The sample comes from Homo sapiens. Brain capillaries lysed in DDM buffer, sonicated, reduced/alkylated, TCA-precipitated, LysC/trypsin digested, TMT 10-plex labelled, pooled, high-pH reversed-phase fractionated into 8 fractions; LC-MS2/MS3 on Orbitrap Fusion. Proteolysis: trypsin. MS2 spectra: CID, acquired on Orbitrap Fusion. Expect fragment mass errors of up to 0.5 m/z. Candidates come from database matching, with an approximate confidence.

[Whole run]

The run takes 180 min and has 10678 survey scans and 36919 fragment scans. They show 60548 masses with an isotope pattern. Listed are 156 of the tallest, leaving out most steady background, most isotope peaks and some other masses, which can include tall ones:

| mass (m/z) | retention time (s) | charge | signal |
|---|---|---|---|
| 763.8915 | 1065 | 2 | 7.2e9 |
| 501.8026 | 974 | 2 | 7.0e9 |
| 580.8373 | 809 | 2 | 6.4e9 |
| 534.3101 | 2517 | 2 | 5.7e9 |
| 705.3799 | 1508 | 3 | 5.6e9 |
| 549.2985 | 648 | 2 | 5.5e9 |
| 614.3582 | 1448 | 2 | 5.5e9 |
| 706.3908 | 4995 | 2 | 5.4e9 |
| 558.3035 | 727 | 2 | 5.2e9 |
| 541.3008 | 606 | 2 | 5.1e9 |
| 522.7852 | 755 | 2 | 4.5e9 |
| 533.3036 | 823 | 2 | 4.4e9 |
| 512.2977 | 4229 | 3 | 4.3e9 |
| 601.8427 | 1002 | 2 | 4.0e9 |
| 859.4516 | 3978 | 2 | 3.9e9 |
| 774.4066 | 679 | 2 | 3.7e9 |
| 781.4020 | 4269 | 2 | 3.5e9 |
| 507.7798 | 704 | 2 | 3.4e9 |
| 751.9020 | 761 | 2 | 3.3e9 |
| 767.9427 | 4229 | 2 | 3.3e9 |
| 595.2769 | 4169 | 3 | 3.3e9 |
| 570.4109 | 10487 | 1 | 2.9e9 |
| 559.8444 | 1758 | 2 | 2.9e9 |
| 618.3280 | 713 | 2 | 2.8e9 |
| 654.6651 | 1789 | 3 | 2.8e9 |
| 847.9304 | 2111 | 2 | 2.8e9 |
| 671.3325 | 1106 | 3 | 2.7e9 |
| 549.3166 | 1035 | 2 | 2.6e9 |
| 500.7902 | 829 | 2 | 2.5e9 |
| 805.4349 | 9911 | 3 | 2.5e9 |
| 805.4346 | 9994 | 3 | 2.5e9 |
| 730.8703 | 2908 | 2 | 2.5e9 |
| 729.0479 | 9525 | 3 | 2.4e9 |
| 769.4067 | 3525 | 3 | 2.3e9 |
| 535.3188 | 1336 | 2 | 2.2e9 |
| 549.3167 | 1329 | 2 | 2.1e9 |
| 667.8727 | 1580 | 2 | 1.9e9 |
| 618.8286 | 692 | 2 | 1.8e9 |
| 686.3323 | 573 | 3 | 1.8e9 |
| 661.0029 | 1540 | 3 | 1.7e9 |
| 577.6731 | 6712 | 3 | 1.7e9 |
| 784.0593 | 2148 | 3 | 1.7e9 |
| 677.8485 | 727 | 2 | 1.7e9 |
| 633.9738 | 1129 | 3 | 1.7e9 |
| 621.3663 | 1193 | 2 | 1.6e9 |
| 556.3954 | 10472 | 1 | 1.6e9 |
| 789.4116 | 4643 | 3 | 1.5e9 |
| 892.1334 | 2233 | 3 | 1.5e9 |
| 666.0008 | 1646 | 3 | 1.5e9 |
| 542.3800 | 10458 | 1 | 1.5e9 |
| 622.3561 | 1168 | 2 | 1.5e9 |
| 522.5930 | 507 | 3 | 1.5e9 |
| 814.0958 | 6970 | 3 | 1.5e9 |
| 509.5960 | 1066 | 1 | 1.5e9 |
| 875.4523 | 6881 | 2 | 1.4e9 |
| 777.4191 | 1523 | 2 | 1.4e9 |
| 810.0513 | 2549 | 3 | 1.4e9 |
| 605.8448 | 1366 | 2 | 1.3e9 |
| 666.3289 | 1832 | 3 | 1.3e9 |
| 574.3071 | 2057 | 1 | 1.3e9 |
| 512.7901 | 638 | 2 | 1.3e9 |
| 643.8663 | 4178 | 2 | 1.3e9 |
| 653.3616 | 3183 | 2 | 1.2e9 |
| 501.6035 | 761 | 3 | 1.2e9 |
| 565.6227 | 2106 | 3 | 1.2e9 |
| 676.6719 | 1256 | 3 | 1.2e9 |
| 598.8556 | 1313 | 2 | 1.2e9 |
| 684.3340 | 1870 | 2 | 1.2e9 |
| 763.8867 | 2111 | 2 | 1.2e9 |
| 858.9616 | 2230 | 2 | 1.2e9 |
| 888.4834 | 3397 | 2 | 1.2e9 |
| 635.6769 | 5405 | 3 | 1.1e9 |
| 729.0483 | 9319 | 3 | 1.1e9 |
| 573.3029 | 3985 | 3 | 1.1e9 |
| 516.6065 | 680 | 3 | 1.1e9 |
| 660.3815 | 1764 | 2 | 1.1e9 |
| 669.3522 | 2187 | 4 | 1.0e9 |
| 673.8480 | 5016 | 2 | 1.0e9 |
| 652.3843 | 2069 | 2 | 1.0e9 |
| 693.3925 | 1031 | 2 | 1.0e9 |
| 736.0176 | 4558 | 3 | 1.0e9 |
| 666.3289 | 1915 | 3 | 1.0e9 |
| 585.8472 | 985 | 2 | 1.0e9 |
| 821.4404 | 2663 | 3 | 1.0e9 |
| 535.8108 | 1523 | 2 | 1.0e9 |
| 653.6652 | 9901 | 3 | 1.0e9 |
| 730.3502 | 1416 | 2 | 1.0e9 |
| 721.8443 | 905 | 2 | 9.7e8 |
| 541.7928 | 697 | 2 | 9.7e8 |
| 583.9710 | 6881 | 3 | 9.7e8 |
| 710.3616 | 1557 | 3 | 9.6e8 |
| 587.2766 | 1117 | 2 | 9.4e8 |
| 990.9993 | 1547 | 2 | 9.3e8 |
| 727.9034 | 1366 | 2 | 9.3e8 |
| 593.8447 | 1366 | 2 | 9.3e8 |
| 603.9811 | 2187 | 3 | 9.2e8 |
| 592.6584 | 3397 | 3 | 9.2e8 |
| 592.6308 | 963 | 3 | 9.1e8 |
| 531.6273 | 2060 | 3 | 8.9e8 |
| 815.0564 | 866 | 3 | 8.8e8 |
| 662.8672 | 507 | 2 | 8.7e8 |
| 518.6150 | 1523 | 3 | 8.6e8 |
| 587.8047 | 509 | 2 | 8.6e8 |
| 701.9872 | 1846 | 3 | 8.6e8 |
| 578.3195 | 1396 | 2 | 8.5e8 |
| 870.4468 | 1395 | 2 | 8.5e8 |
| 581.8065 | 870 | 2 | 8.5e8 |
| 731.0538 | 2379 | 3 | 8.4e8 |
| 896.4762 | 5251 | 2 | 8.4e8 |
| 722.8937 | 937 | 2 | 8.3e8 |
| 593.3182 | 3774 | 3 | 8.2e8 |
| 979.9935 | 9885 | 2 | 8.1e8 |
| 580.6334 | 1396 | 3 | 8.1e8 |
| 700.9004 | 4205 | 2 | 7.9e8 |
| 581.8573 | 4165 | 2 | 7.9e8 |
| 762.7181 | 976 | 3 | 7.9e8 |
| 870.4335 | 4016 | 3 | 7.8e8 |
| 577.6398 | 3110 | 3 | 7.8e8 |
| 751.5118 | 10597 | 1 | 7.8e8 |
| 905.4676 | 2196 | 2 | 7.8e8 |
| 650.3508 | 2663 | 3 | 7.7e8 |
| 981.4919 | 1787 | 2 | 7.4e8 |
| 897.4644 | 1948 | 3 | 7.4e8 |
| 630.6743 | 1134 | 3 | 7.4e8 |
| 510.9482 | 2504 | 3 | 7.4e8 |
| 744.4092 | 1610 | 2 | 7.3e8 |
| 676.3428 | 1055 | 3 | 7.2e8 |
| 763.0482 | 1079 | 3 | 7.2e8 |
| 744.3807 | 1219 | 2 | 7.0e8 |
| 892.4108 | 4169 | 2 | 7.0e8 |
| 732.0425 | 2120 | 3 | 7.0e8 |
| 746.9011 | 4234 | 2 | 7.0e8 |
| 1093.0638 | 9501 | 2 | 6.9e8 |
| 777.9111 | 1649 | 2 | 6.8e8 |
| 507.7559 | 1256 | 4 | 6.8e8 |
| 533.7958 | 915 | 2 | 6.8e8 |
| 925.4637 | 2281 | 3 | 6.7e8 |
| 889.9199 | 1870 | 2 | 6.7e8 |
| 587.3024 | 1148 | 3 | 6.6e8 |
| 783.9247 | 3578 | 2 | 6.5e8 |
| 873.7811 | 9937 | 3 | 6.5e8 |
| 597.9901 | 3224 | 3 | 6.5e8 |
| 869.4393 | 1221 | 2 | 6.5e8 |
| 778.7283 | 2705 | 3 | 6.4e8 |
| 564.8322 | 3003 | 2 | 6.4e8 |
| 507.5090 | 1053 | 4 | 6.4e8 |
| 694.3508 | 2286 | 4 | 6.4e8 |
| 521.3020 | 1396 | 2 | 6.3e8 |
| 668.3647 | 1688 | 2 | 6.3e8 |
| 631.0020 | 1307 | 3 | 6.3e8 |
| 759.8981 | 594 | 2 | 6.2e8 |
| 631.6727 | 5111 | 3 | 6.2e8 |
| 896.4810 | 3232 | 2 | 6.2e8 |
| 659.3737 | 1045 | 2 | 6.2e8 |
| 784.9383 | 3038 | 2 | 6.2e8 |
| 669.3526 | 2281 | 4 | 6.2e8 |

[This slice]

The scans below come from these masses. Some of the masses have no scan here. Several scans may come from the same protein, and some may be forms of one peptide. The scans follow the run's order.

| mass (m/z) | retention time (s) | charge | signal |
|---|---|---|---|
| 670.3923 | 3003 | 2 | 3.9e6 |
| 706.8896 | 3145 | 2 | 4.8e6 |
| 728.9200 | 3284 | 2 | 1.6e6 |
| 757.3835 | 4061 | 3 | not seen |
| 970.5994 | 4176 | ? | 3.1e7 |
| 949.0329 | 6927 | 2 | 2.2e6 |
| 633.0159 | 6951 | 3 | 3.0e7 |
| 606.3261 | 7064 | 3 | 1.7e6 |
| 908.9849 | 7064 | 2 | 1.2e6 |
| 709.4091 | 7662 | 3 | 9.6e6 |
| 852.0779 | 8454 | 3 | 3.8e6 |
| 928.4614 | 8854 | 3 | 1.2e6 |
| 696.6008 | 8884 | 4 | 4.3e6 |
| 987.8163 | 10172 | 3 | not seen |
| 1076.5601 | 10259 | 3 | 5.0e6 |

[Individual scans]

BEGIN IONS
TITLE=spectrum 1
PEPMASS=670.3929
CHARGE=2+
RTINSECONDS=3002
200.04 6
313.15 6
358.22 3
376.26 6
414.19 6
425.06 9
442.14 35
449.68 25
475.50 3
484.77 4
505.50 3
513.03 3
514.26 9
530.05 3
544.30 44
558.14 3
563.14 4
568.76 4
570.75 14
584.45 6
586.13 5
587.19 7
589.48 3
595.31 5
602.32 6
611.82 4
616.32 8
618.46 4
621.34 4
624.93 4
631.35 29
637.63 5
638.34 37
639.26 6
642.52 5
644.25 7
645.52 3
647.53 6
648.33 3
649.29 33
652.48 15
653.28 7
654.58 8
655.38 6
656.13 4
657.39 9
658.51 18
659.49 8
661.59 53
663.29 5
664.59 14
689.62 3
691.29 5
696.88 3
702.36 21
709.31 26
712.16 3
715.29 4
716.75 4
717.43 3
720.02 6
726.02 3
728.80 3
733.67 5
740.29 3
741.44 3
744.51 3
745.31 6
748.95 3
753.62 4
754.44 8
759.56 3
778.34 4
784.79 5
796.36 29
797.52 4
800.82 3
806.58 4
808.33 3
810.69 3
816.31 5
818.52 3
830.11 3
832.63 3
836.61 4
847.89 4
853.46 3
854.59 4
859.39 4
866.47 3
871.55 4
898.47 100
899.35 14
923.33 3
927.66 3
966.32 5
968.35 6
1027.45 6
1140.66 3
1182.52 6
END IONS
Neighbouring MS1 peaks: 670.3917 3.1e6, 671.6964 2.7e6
Best hit: AQLEPVASPAK(tmt)
Estimated confidence: 0.99
Other possibilities: none
Matched peaks: b2+ at 200.04; b3+ at 313.15; y1-H2O+ at 358.22; y1+ at 376.26; a4+ at 414.19; b4-NH3+ at 425.06; b4+ at 442.14; y7++ at 449.68; y8++ at 514.26; y3+ at 544.30; y9++ at 570.75; b6-NH3+ at 621.34; y4+ at 631.35; b6+ at 638.34; b6+ isotope at 639.26; precursor-H2O++ at 661.59; b7-H2O+ at 691.29; y5+ at 702.36; b7+ at 709.31; b8-H2O+ at 778.34; b8+ at 796.36; b8+ isotope at 797.52; y7+ at 898.47; y7+ isotope at 899.35; y8+ at 1027.45; y9+ at 1140.66

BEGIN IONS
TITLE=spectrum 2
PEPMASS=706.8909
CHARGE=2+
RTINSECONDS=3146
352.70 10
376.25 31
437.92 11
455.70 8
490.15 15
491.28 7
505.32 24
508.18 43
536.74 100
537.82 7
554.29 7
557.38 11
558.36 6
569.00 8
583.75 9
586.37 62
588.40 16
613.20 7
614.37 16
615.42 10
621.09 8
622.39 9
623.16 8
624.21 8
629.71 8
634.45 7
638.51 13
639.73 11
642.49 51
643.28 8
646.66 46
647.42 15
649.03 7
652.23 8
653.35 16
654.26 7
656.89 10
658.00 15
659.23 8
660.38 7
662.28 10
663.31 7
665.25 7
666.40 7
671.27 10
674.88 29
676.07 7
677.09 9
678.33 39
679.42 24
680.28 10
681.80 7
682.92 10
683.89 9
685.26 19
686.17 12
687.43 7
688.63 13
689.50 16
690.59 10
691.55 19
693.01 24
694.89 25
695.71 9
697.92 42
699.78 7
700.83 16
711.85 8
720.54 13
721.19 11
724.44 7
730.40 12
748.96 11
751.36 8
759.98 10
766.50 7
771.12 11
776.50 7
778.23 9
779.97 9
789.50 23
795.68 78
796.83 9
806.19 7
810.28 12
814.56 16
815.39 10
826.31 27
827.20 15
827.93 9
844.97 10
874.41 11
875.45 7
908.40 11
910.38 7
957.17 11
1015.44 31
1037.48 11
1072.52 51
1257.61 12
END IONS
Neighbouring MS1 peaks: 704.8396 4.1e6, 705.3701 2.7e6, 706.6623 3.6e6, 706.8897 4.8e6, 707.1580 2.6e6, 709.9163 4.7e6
Best hit: AGLVGPEFHEK(tmt)
Estimated confidence: 0.99
Other possibilities: none
Matched peaks: y1+ at 376.25; y2+ at 505.32; y6++ at 508.18; y7++ at 536.74; y8++ at 586.37; y3+ at 642.49; precursor-H2O++ at 697.92; y4+ at 789.50; b9+ at 908.40; y6+ at 1015.44; b10+ at 1037.48; y7+ at 1072.52

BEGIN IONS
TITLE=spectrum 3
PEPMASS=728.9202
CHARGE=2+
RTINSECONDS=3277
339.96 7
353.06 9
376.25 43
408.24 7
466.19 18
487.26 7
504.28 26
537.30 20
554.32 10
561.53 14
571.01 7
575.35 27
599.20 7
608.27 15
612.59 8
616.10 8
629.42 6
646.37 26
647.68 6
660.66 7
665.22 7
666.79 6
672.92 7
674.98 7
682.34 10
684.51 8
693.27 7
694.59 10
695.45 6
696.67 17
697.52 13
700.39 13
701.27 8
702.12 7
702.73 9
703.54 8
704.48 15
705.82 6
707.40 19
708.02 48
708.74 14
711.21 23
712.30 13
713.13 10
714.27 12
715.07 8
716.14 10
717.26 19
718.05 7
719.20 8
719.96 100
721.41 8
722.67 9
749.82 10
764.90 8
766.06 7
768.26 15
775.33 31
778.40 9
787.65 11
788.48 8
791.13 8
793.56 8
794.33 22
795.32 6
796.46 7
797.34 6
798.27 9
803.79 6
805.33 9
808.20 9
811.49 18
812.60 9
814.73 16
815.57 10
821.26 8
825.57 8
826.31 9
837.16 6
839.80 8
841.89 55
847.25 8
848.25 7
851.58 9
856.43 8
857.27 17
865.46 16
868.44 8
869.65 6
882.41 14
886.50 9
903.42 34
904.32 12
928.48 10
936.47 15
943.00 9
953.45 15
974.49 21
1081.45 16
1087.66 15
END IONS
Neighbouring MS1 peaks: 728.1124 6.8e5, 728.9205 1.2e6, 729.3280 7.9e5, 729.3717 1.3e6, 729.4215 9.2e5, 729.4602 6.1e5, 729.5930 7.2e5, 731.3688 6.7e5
Best hit: QLQLAQEAAQK(tmt)
Estimated confidence: 0.99
Other possibilities: none
Matched peaks: b3-NH3+ at 353.06; y1+ at 376.25; b4-NH3+ at 466.19; y2-NH3+ at 487.26; y2+ at 504.28; b5-NH3+ at 537.30; b5+ at 554.32; y3+ at 575.35; y9++ at 608.27; y4-NH3+ at 629.42; y4+ at 646.37; b6+ at 682.34; precursor-H2O++ at 719.96; y5+ at 775.33; b7-NH3+ at 794.33; b7-NH3+ isotope at 795.32; b8+ at 882.41; y6+ at 903.42; y6+ isotope at 904.32; b9-NH3+ at 936.47; b9+ at 953.45; y7+ at 974.49; b10+ at 1081.45; y8+ at 1087.66

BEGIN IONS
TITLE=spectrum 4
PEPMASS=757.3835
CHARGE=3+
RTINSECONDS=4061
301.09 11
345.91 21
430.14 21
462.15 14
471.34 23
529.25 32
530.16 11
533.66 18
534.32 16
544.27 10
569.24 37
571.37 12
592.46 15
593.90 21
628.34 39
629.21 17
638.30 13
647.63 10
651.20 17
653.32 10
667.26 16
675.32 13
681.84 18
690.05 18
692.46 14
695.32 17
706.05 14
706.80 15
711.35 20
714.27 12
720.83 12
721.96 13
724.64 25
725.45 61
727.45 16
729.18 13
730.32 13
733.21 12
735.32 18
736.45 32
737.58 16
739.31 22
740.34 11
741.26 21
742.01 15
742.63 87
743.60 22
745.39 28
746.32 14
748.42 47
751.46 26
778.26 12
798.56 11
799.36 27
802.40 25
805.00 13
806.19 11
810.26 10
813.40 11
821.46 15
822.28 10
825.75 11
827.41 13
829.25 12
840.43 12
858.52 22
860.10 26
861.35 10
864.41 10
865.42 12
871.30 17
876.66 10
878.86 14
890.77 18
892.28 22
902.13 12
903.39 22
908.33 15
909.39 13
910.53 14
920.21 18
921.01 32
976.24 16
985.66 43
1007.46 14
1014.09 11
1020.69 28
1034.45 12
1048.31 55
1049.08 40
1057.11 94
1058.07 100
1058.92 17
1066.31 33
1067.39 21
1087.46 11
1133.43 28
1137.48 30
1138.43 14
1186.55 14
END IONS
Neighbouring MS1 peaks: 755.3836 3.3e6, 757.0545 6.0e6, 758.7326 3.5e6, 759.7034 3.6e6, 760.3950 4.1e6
Best hit: unknown

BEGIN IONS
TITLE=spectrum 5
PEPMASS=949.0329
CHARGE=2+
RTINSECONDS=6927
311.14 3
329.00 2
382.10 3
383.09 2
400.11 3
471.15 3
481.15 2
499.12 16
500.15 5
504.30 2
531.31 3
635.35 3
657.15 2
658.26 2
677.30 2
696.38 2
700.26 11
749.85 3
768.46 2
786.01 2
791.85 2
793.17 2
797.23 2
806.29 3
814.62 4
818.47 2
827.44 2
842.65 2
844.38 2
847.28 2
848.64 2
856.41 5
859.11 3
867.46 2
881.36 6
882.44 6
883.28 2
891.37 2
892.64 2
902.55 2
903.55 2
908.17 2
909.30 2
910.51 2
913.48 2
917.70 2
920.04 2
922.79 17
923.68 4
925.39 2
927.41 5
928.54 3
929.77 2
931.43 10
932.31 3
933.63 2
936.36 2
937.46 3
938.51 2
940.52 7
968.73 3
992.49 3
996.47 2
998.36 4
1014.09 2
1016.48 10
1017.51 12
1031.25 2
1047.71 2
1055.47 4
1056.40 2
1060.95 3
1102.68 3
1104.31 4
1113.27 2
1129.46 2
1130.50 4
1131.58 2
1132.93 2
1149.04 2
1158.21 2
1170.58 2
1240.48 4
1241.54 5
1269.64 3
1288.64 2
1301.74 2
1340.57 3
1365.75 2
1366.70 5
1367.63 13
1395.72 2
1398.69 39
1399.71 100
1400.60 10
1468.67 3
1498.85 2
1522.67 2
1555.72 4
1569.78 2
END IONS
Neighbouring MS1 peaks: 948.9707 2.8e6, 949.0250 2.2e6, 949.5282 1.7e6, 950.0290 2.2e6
Best hit: EAQAVPATLPELEATK(tmt)
Estimated confidence: 0.95
Other possibilities: none
Matched peaks: b3-H2O+ at 311.14; b4-H2O+ at 382.10; b4+ at 400.11; a5+ at 471.15; b5+ at 499.12; b5+ isotope at 500.15; y3-NH3+ at 531.31; y11++ at 700.26; b8+ at 768.46; b9+ at 881.36; y7+ at 1016.48; y11+ at 1398.69

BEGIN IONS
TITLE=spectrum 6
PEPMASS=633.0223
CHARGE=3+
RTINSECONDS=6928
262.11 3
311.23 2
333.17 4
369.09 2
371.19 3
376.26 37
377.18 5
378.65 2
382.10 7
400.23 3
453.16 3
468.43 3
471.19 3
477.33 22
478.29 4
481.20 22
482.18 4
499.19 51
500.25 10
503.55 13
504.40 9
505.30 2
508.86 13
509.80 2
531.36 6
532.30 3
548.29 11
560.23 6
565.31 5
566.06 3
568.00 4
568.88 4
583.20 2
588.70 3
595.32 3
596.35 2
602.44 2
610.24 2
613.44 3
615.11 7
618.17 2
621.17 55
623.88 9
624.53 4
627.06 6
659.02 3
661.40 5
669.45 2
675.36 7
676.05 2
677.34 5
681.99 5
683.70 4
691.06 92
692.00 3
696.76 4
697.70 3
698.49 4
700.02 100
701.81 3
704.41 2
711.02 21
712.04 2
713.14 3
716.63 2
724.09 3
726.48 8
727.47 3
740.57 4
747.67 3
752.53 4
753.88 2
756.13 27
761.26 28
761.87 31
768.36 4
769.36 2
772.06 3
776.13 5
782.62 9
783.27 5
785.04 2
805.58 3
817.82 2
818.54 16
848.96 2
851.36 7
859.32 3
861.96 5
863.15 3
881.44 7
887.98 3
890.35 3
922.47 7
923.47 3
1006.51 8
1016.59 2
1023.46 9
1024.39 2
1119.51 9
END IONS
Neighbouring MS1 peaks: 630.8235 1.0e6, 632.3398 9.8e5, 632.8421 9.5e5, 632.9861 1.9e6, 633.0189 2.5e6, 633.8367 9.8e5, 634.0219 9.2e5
Same neutral mass as scan 5, in a different charge state and at about the same time. Recurring here: that scan's b4+, b5+, b8+, b9+, y7+ and y11++.
Best hit: EAQAVPATLPELEATK(tmt)
Estimated confidence: 0.99
Other possibilities: none
Matched peaks: y1+ at 376.26; y1+ isotope at 377.18; b4-H2O+ at 382.10; b4+ at 400.23; y2+ at 477.33; y2+ isotope at 478.29; b5+ at 499.19; b5+ isotope at 500.25; y7++ at 508.86; y3+ at 548.29; y8++ at 565.31; y4+ at 677.34; y11-H2O++ at 691.06; y11++ at 700.02; b14++ at 711.02; b15++ at 761.87; b8+ at 768.36; b8+ isotope at 769.36; y14++ at 848.96; b9+ at 881.44; y7+ at 1016.59

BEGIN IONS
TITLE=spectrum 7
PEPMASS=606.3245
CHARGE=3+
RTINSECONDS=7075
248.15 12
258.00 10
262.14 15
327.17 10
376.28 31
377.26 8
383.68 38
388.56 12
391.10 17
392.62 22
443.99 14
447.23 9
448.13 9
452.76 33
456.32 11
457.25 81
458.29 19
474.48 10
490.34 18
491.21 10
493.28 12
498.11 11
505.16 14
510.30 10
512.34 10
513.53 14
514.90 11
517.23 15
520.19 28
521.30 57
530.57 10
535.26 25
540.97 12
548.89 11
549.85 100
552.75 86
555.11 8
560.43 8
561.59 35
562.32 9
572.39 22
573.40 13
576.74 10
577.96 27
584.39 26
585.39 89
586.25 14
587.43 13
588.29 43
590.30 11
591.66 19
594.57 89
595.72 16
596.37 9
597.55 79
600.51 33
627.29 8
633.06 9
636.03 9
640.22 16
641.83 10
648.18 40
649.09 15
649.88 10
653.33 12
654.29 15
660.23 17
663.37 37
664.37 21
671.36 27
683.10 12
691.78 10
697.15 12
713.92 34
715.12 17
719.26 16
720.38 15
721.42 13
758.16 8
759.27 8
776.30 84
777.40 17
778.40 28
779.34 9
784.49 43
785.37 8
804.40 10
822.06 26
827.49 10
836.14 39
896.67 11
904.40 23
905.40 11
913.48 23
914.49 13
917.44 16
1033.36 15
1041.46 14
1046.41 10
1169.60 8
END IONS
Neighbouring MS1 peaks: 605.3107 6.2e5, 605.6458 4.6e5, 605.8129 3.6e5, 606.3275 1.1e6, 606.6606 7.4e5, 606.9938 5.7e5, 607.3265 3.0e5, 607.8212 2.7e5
Best hit: (tmt)-LLQSLEQGAQEESR
Estimated confidence: 0.99
Other possibilities: none
Matched peaks: y2+ at 262.14; y7++ at 388.56; y3+ at 391.10; y8++ at 452.76; b2+ at 456.32; y9++ at 517.23; y4+ at 520.19; b7++ at 521.30; b8++ at 549.85; b3+ at 584.39; b9++ at 585.39; precursor-H2O+++ at 600.51; y5+ at 648.18; y5+ isotope at 649.09; b4-H2O+ at 653.33; b4+ at 671.36; b11++ at 713.92; y6+ at 719.26; y7+ at 776.30; y7+ isotope at 777.40; b12++ at 778.40; b5+ at 784.49; b5+ isotope at 785.37; b13++ at 822.06; y8+ at 904.40; y8+ isotope at 905.40; b6+ at 913.48; b6+ isotope at 914.49; y9+ at 1033.36; b9+ at 1169.60

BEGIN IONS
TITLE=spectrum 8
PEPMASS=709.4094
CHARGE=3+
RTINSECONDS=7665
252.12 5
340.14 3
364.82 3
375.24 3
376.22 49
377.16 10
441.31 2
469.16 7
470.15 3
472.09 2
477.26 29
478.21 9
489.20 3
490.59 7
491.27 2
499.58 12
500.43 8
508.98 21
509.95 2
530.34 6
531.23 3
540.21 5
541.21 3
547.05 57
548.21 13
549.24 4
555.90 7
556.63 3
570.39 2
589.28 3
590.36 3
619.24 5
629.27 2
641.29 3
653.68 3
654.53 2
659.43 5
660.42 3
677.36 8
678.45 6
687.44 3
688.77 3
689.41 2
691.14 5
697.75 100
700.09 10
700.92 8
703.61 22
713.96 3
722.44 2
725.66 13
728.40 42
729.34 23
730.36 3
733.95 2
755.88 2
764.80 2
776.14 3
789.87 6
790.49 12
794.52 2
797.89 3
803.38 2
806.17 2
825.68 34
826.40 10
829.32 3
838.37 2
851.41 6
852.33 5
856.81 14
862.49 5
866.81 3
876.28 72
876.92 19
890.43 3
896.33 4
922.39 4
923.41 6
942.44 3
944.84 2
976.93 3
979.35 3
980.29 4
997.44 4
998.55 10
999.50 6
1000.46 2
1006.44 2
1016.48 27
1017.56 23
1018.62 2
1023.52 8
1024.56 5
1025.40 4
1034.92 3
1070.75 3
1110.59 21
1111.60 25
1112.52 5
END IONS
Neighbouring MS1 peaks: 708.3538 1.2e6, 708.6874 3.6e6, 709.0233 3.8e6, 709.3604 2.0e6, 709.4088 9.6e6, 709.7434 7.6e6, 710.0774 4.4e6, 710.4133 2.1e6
Compared with scan 5, this peptide measures about 229.16 Da heavier. Shared peaks include scan 5's y7+ and y11++. Moved by the same mass: scan 5's b4+ to 629.27, b5+ to 728.40, b8+ to 997.44, b9+ to 1110.59.
Best hit: (tmt)-EAQAVPATLPELEATK(tmt)
Estimated confidence: 0.99
Other possibilities: none
Matched peaks: y1+ at 376.22; y1+ isotope at 377.16; y2+ at 477.26; y2+ isotope at 478.21; b8++ at 499.58; y7++ at 508.98; b3-H2O+ at 540.21; b9-H2O++ at 547.05; b4+ at 629.27; y4+ at 677.36; y11++ at 700.09; precursor-H2O+++ at 703.61; b12++ at 725.66; b5+ at 728.40; b5+ isotope at 729.34; y5+ at 790.49; b14++ at 825.68; b15++ at 876.28; b8+ at 997.44; y7-H2O+ at 998.55; y7+ at 1016.48; b9+ at 1110.59; y8-H2O+ at 1111.60; y8-H2O+ isotope at 1112.52

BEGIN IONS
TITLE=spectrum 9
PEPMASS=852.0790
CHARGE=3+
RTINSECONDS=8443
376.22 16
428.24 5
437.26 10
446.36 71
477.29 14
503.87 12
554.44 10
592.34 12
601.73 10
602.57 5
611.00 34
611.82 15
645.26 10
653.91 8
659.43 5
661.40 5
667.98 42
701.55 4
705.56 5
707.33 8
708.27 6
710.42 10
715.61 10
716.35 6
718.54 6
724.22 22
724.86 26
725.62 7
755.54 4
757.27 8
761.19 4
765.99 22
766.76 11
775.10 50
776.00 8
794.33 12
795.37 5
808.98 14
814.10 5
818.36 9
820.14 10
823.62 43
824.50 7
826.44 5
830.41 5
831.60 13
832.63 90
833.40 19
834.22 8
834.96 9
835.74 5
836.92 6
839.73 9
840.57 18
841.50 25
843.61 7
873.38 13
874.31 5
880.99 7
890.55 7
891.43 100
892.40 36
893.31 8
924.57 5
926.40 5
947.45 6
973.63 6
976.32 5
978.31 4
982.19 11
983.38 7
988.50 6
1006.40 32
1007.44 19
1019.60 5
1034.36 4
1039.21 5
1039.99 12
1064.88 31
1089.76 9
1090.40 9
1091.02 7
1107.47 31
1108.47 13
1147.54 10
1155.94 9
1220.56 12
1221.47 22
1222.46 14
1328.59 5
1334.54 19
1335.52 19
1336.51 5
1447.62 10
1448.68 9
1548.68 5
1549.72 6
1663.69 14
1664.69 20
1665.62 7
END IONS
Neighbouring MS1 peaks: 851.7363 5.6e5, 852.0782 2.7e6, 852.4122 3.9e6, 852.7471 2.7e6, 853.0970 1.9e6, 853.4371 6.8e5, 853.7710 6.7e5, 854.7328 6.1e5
Best hit: RGLFDEEMNEILTDPSDDTK(tmt)
Estimated confidence: 0.99
Other possibilities: none
Matched peaks: y1+ at 376.22; y6++ at 446.36; y2+ at 477.29; y7++ at 503.87; y8++ at 554.44; y3+ at 592.34; y9++ or b10++ at 611.00; b11++ at 667.98; y4+ at 707.33; b12++ at 724.22; b13-H2O++ at 765.99; b13++ at 775.10; y5+ at 794.33; y5+ isotope at 795.37; b14-H2O++ at 823.62; b14++ at 832.63; y6-H2O+ at 873.38; y6-H2O+ isotope at 874.31; b15++ at 880.99; y6+ at 891.43; y6+ isotope at 892.40; b16++ at 924.57; b8+ at 978.31; b17++ at 982.19; y7-H2O+ at 988.50; y7+ at 1006.40; y7+ isotope at 1007.44; b19++ or y8-NH3+ at 1090.40; y8+ at 1107.47; y8+ isotope at 1108.47; y9+ at 1220.56; b10+ at 1221.47; b10+ isotope at 1222.46; b11+ at 1334.54; b11+ isotope at 1335.52; b12+ at 1447.62; b12+ isotope at 1448.68; b13+ at 1548.68; b13+ isotope at 1549.72; b14+ at 1663.69

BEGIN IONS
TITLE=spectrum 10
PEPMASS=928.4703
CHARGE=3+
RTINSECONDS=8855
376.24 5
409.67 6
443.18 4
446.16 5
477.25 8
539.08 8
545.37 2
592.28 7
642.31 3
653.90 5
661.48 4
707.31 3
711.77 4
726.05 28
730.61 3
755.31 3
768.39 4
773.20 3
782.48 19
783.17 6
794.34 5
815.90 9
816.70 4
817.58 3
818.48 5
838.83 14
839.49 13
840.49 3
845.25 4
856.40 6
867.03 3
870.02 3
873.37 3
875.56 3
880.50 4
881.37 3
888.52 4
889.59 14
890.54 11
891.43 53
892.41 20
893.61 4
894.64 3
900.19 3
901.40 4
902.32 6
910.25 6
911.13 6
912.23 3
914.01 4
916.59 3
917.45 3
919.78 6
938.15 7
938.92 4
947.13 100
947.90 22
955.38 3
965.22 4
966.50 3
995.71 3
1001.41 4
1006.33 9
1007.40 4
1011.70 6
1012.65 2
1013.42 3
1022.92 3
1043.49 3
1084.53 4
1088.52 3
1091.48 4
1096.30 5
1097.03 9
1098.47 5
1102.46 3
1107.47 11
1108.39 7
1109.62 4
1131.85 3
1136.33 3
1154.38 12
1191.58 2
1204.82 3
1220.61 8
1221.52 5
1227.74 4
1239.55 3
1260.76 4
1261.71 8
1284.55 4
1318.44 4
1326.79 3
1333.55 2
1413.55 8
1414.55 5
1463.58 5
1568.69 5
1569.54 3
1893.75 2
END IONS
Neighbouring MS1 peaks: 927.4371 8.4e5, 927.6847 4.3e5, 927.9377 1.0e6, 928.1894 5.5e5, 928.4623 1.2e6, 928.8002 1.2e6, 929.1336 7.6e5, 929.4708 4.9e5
Relative to scan 9, the neutral mass is about 229.17 Da heavier. Shared peaks include that scan's y2+, y3+, y4+, y5+, y6+, y7+, y8+ and y9+. Moved by the same mass, divided by the ion's charge: scan 9's b11++ to 782.48, b12++ to 838.83, b13++ to 889.59, b14++ to 947.13.
Best hit: (tmt)-RGLFDEEMNEILTDPSDDTK(tmt)
Estimated confidence: 0.90
Other possibilities: none
Matched peaks: y1+ at 376.24; b5++ at 409.67; b2+ at 443.18; y2+ at 477.25; y3+ at 592.28; y4+ at 707.31; b10++ at 726.05; b11++ at 782.48; y5+ at 794.34; b5+ at 818.48; b12++ at 838.83; y6-H2O+ at 873.37; b13++ at 889.59; y6+ at 891.43; y6+ isotope at 892.41; b14++ at 947.13; y7+ at 1006.33; y7+ isotope at 1007.40; y8+ at 1107.47; y8+ isotope at 1108.39; b18++ at 1154.38; y9+ at 1220.61; y9+ isotope at 1221.52; y10+ at 1333.55

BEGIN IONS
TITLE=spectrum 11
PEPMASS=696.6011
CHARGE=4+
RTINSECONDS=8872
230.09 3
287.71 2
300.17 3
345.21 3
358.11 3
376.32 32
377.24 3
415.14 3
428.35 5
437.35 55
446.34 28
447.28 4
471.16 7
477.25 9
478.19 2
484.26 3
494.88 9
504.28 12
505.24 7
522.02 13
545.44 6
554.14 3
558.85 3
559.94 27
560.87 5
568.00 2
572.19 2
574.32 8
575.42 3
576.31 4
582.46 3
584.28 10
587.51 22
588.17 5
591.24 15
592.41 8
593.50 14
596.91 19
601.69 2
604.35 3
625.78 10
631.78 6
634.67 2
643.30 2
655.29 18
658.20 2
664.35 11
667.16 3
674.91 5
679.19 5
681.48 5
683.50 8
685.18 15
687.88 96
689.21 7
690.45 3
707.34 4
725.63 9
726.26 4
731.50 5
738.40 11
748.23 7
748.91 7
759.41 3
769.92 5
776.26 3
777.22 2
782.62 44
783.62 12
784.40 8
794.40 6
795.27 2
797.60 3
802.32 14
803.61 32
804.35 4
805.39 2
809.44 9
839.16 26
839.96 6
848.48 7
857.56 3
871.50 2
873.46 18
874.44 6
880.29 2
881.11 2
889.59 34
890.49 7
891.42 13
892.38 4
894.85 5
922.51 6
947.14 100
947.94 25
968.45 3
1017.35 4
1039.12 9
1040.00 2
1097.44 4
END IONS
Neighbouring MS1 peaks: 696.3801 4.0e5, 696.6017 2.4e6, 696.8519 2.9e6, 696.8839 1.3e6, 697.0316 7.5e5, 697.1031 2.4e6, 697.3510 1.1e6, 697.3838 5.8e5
The same neutral mass as scan 10, at another charge and at about the same time. Shared peaks include that scan's b12++, b13++, b14++, y1+, y2+, y4+, y5+ and y6+.
Best hit: (tmt)-RGLFDEEMNEILTDPSDDTK(tmt)
Estimated confidence: 0.99
Other possibilities: none
Matched peaks: y1+ at 376.32; y1+ isotope at 377.24; y6++ at 446.34; y2+ at 477.25; y2+ isotope at 478.19; y4+ at 707.34; b11++ at 782.62; y5+ at 794.40; y5+ isotope at 795.27; b12++ at 839.16; y6-H2O+ at 873.46; b13++ at 889.59; y6+ at 891.42; y6+ isotope at 892.38; b14++ at 947.14; b16++ at 1039.12

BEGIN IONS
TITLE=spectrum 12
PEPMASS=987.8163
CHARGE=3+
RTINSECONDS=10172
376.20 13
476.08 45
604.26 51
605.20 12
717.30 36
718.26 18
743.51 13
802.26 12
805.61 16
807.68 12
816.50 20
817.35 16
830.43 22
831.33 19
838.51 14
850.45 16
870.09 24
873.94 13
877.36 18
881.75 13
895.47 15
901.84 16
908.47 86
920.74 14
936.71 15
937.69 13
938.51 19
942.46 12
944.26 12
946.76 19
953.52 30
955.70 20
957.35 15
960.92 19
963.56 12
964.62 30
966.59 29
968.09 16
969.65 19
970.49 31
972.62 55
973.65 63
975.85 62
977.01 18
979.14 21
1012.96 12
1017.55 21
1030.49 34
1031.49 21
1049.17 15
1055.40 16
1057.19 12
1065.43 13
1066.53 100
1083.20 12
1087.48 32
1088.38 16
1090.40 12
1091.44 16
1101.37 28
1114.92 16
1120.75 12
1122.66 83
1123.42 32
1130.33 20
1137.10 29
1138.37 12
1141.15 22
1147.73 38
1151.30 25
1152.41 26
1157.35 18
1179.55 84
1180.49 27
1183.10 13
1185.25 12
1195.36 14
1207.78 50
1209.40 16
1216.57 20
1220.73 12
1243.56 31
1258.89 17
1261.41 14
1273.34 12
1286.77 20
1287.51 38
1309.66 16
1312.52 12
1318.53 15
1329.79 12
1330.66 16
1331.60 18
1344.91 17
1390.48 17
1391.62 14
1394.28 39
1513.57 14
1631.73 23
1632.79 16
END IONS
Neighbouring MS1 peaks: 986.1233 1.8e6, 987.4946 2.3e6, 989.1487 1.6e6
Best hit: (tmt)-LQMEAGLC(cam)EEQLN(deam)QADALLQSDVR
Estimated confidence: 0.35
Other possibilities: (tmt)-LQMEAGLC(cam)EEQLNQ(deam)ADALLQSDVR (confidence 0.30); (tmt)-LQMEAGLC(cam)EEQ(deam)LNQADALLQSDVR (confidence 0.25)
Matched peaks for the leading candidate: y4+ at 476.08; y5+ at 604.26; y5+ isotope at 605.20; y6+ at 717.30; y6+ isotope at 718.26; b5+ at 802.26; b12++ at 816.50; y7+ at 830.43; b13++ at 873.94; b15-H2O++ at 964.62; b15++ at 973.65; b17++ at 1066.53; y10+ at 1087.48; y10+ isotope at 1088.38; b19++ at 1179.55; b20++ or b9-H2O+ at 1243.56; b21++ at 1287.51; y12+ at 1330.66; b10+ at 1390.48; b10+ isotope at 1391.62; b23++ at 1394.28; b12+ at 1631.73; b12+ isotope at 1632.79

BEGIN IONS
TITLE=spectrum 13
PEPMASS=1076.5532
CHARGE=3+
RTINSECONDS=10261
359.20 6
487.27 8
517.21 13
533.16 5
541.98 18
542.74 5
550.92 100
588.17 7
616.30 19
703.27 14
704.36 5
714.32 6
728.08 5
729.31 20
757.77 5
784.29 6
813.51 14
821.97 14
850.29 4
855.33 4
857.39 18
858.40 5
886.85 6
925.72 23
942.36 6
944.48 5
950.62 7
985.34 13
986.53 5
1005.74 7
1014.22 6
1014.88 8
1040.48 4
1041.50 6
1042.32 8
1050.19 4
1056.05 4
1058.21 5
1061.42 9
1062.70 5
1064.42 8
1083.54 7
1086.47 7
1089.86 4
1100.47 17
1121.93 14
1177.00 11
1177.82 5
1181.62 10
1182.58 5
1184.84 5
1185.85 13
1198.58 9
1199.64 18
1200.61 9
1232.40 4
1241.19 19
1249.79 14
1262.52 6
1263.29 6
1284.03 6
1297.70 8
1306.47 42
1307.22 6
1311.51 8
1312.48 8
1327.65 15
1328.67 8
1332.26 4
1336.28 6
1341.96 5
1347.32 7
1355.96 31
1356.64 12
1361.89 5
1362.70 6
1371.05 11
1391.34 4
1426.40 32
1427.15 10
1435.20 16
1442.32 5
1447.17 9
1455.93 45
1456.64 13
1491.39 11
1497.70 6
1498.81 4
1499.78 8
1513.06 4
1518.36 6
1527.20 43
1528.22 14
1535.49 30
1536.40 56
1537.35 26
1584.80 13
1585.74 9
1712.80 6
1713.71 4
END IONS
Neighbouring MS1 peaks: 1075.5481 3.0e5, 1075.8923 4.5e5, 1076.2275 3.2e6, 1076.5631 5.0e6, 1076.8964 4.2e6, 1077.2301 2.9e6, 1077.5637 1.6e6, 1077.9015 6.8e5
Best hit: (tmt)-EQELQQTLQQ(deam)EQSVLDQLRGEAEAAR
Estimated confidence: 0.55
Other possibilities: (tmt)-EQELQQTLQQEQSVLDQLRGEAEAAR with an M+1 precursor (confidence 0.20); (tmt)-EQELQQTLQ(deam)QEQSVLDQLRGEAEAAR (confidence 0.15); (tmt)-EQELQQTLQQEQ(deam)SVLDQLRGEAEAAR (confidence 0.05)
Matched peaks for the leading candidate: b1+ at 359.20; b2+ at 487.27; y5+ at 517.21; y10++ at 550.92; a3+ at 588.17; b3+ at 616.30; y7+ at 703.27; y7+ isotope at 704.36; y13++ at 714.32; b4+ at 729.31; y14++ at 757.77; y15++ at 821.97; b5+ at 857.39; b5+ isotope at 858.40; b6+ at 985.34; b6+ isotope at 986.53; y18++ at 1014.88; y10-NH3+ at 1083.54; b7+ at 1086.47; y10+ at 1100.47; y20++ at 1121.93; b8-H2O+ at 1181.62; y21++ at 1185.85; y11-NH3+ at 1198.58; b8+ at 1199.64; b8+ isotope at 1200.61; y22-H2O++ at 1241.19; y23++ at 1306.47; y12-NH3+ at 1311.51; y12-NH3+ isotope at 1312.48; b9+ at 1327.65; b21++ at 1355.96; y24++ at 1371.05; y25-H2O++ at 1426.40; y25++ at 1435.20; b23-H2O++ at 1447.17; b23++ at 1455.93; b10+ at 1456.64; y14-NH3+ at 1497.70; y14-NH3+ isotope at 1498.81; b25++ at 1527.20

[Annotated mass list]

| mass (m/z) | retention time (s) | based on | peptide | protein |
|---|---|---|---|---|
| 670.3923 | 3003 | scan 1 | AQLEPVASPAK(tmt) | PLEC |
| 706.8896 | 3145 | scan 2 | AGLVGPEFHEK(tmt) | PLEC |
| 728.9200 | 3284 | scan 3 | QLQLAQEAAQK(tmt) | PLEC |
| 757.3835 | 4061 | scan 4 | unknown | - |
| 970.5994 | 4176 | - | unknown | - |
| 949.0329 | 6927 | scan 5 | EAQAVPATLPELEATK(tmt) | PLEC |
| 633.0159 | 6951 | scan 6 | EAQAVPATLPELEATK(tmt) | PLEC |
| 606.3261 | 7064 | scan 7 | (tmt)-LLQSLEQGAQEESR | PLEC |
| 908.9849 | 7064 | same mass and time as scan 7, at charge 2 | (tmt)-LLQSLEQGAQEESR | PLEC |
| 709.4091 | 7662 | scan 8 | (tmt)-EAQAVPATLPELEATK(tmt) | PLEC |
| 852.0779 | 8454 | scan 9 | RGLFDEEMNEILTDPSDDTK(tmt) | PLEC |
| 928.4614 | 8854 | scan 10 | (tmt)-RGLFDEEMNEILTDPSDDTK(tmt) | PLEC |
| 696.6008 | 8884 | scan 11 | (tmt)-RGLFDEEMNEILTDPSDDTK(tmt) | PLEC |
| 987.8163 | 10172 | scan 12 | (tmt)-LQMEAGLC(cam)EEQLN(deam)QADALLQSDVR (site uncertain) | PLEC |
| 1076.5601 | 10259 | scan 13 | (tmt)-EQELQQTLQQ(deam)EQSVLDQLRGEAEAAR (modification uncertain) | PLEC |

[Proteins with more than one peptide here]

- Scans 1, 2, 3, 5, 6, 7, 8, 9, 10, 11, 12 and 13: 8 peptides of Plectin (PLEC, Q15149). These scans cover residues 538-561, 1105-1118, 1251-1266, 1428-1438, 2172-2182, 2199-2224, 3221-3231 and 4206-4225 of its 4684 residues.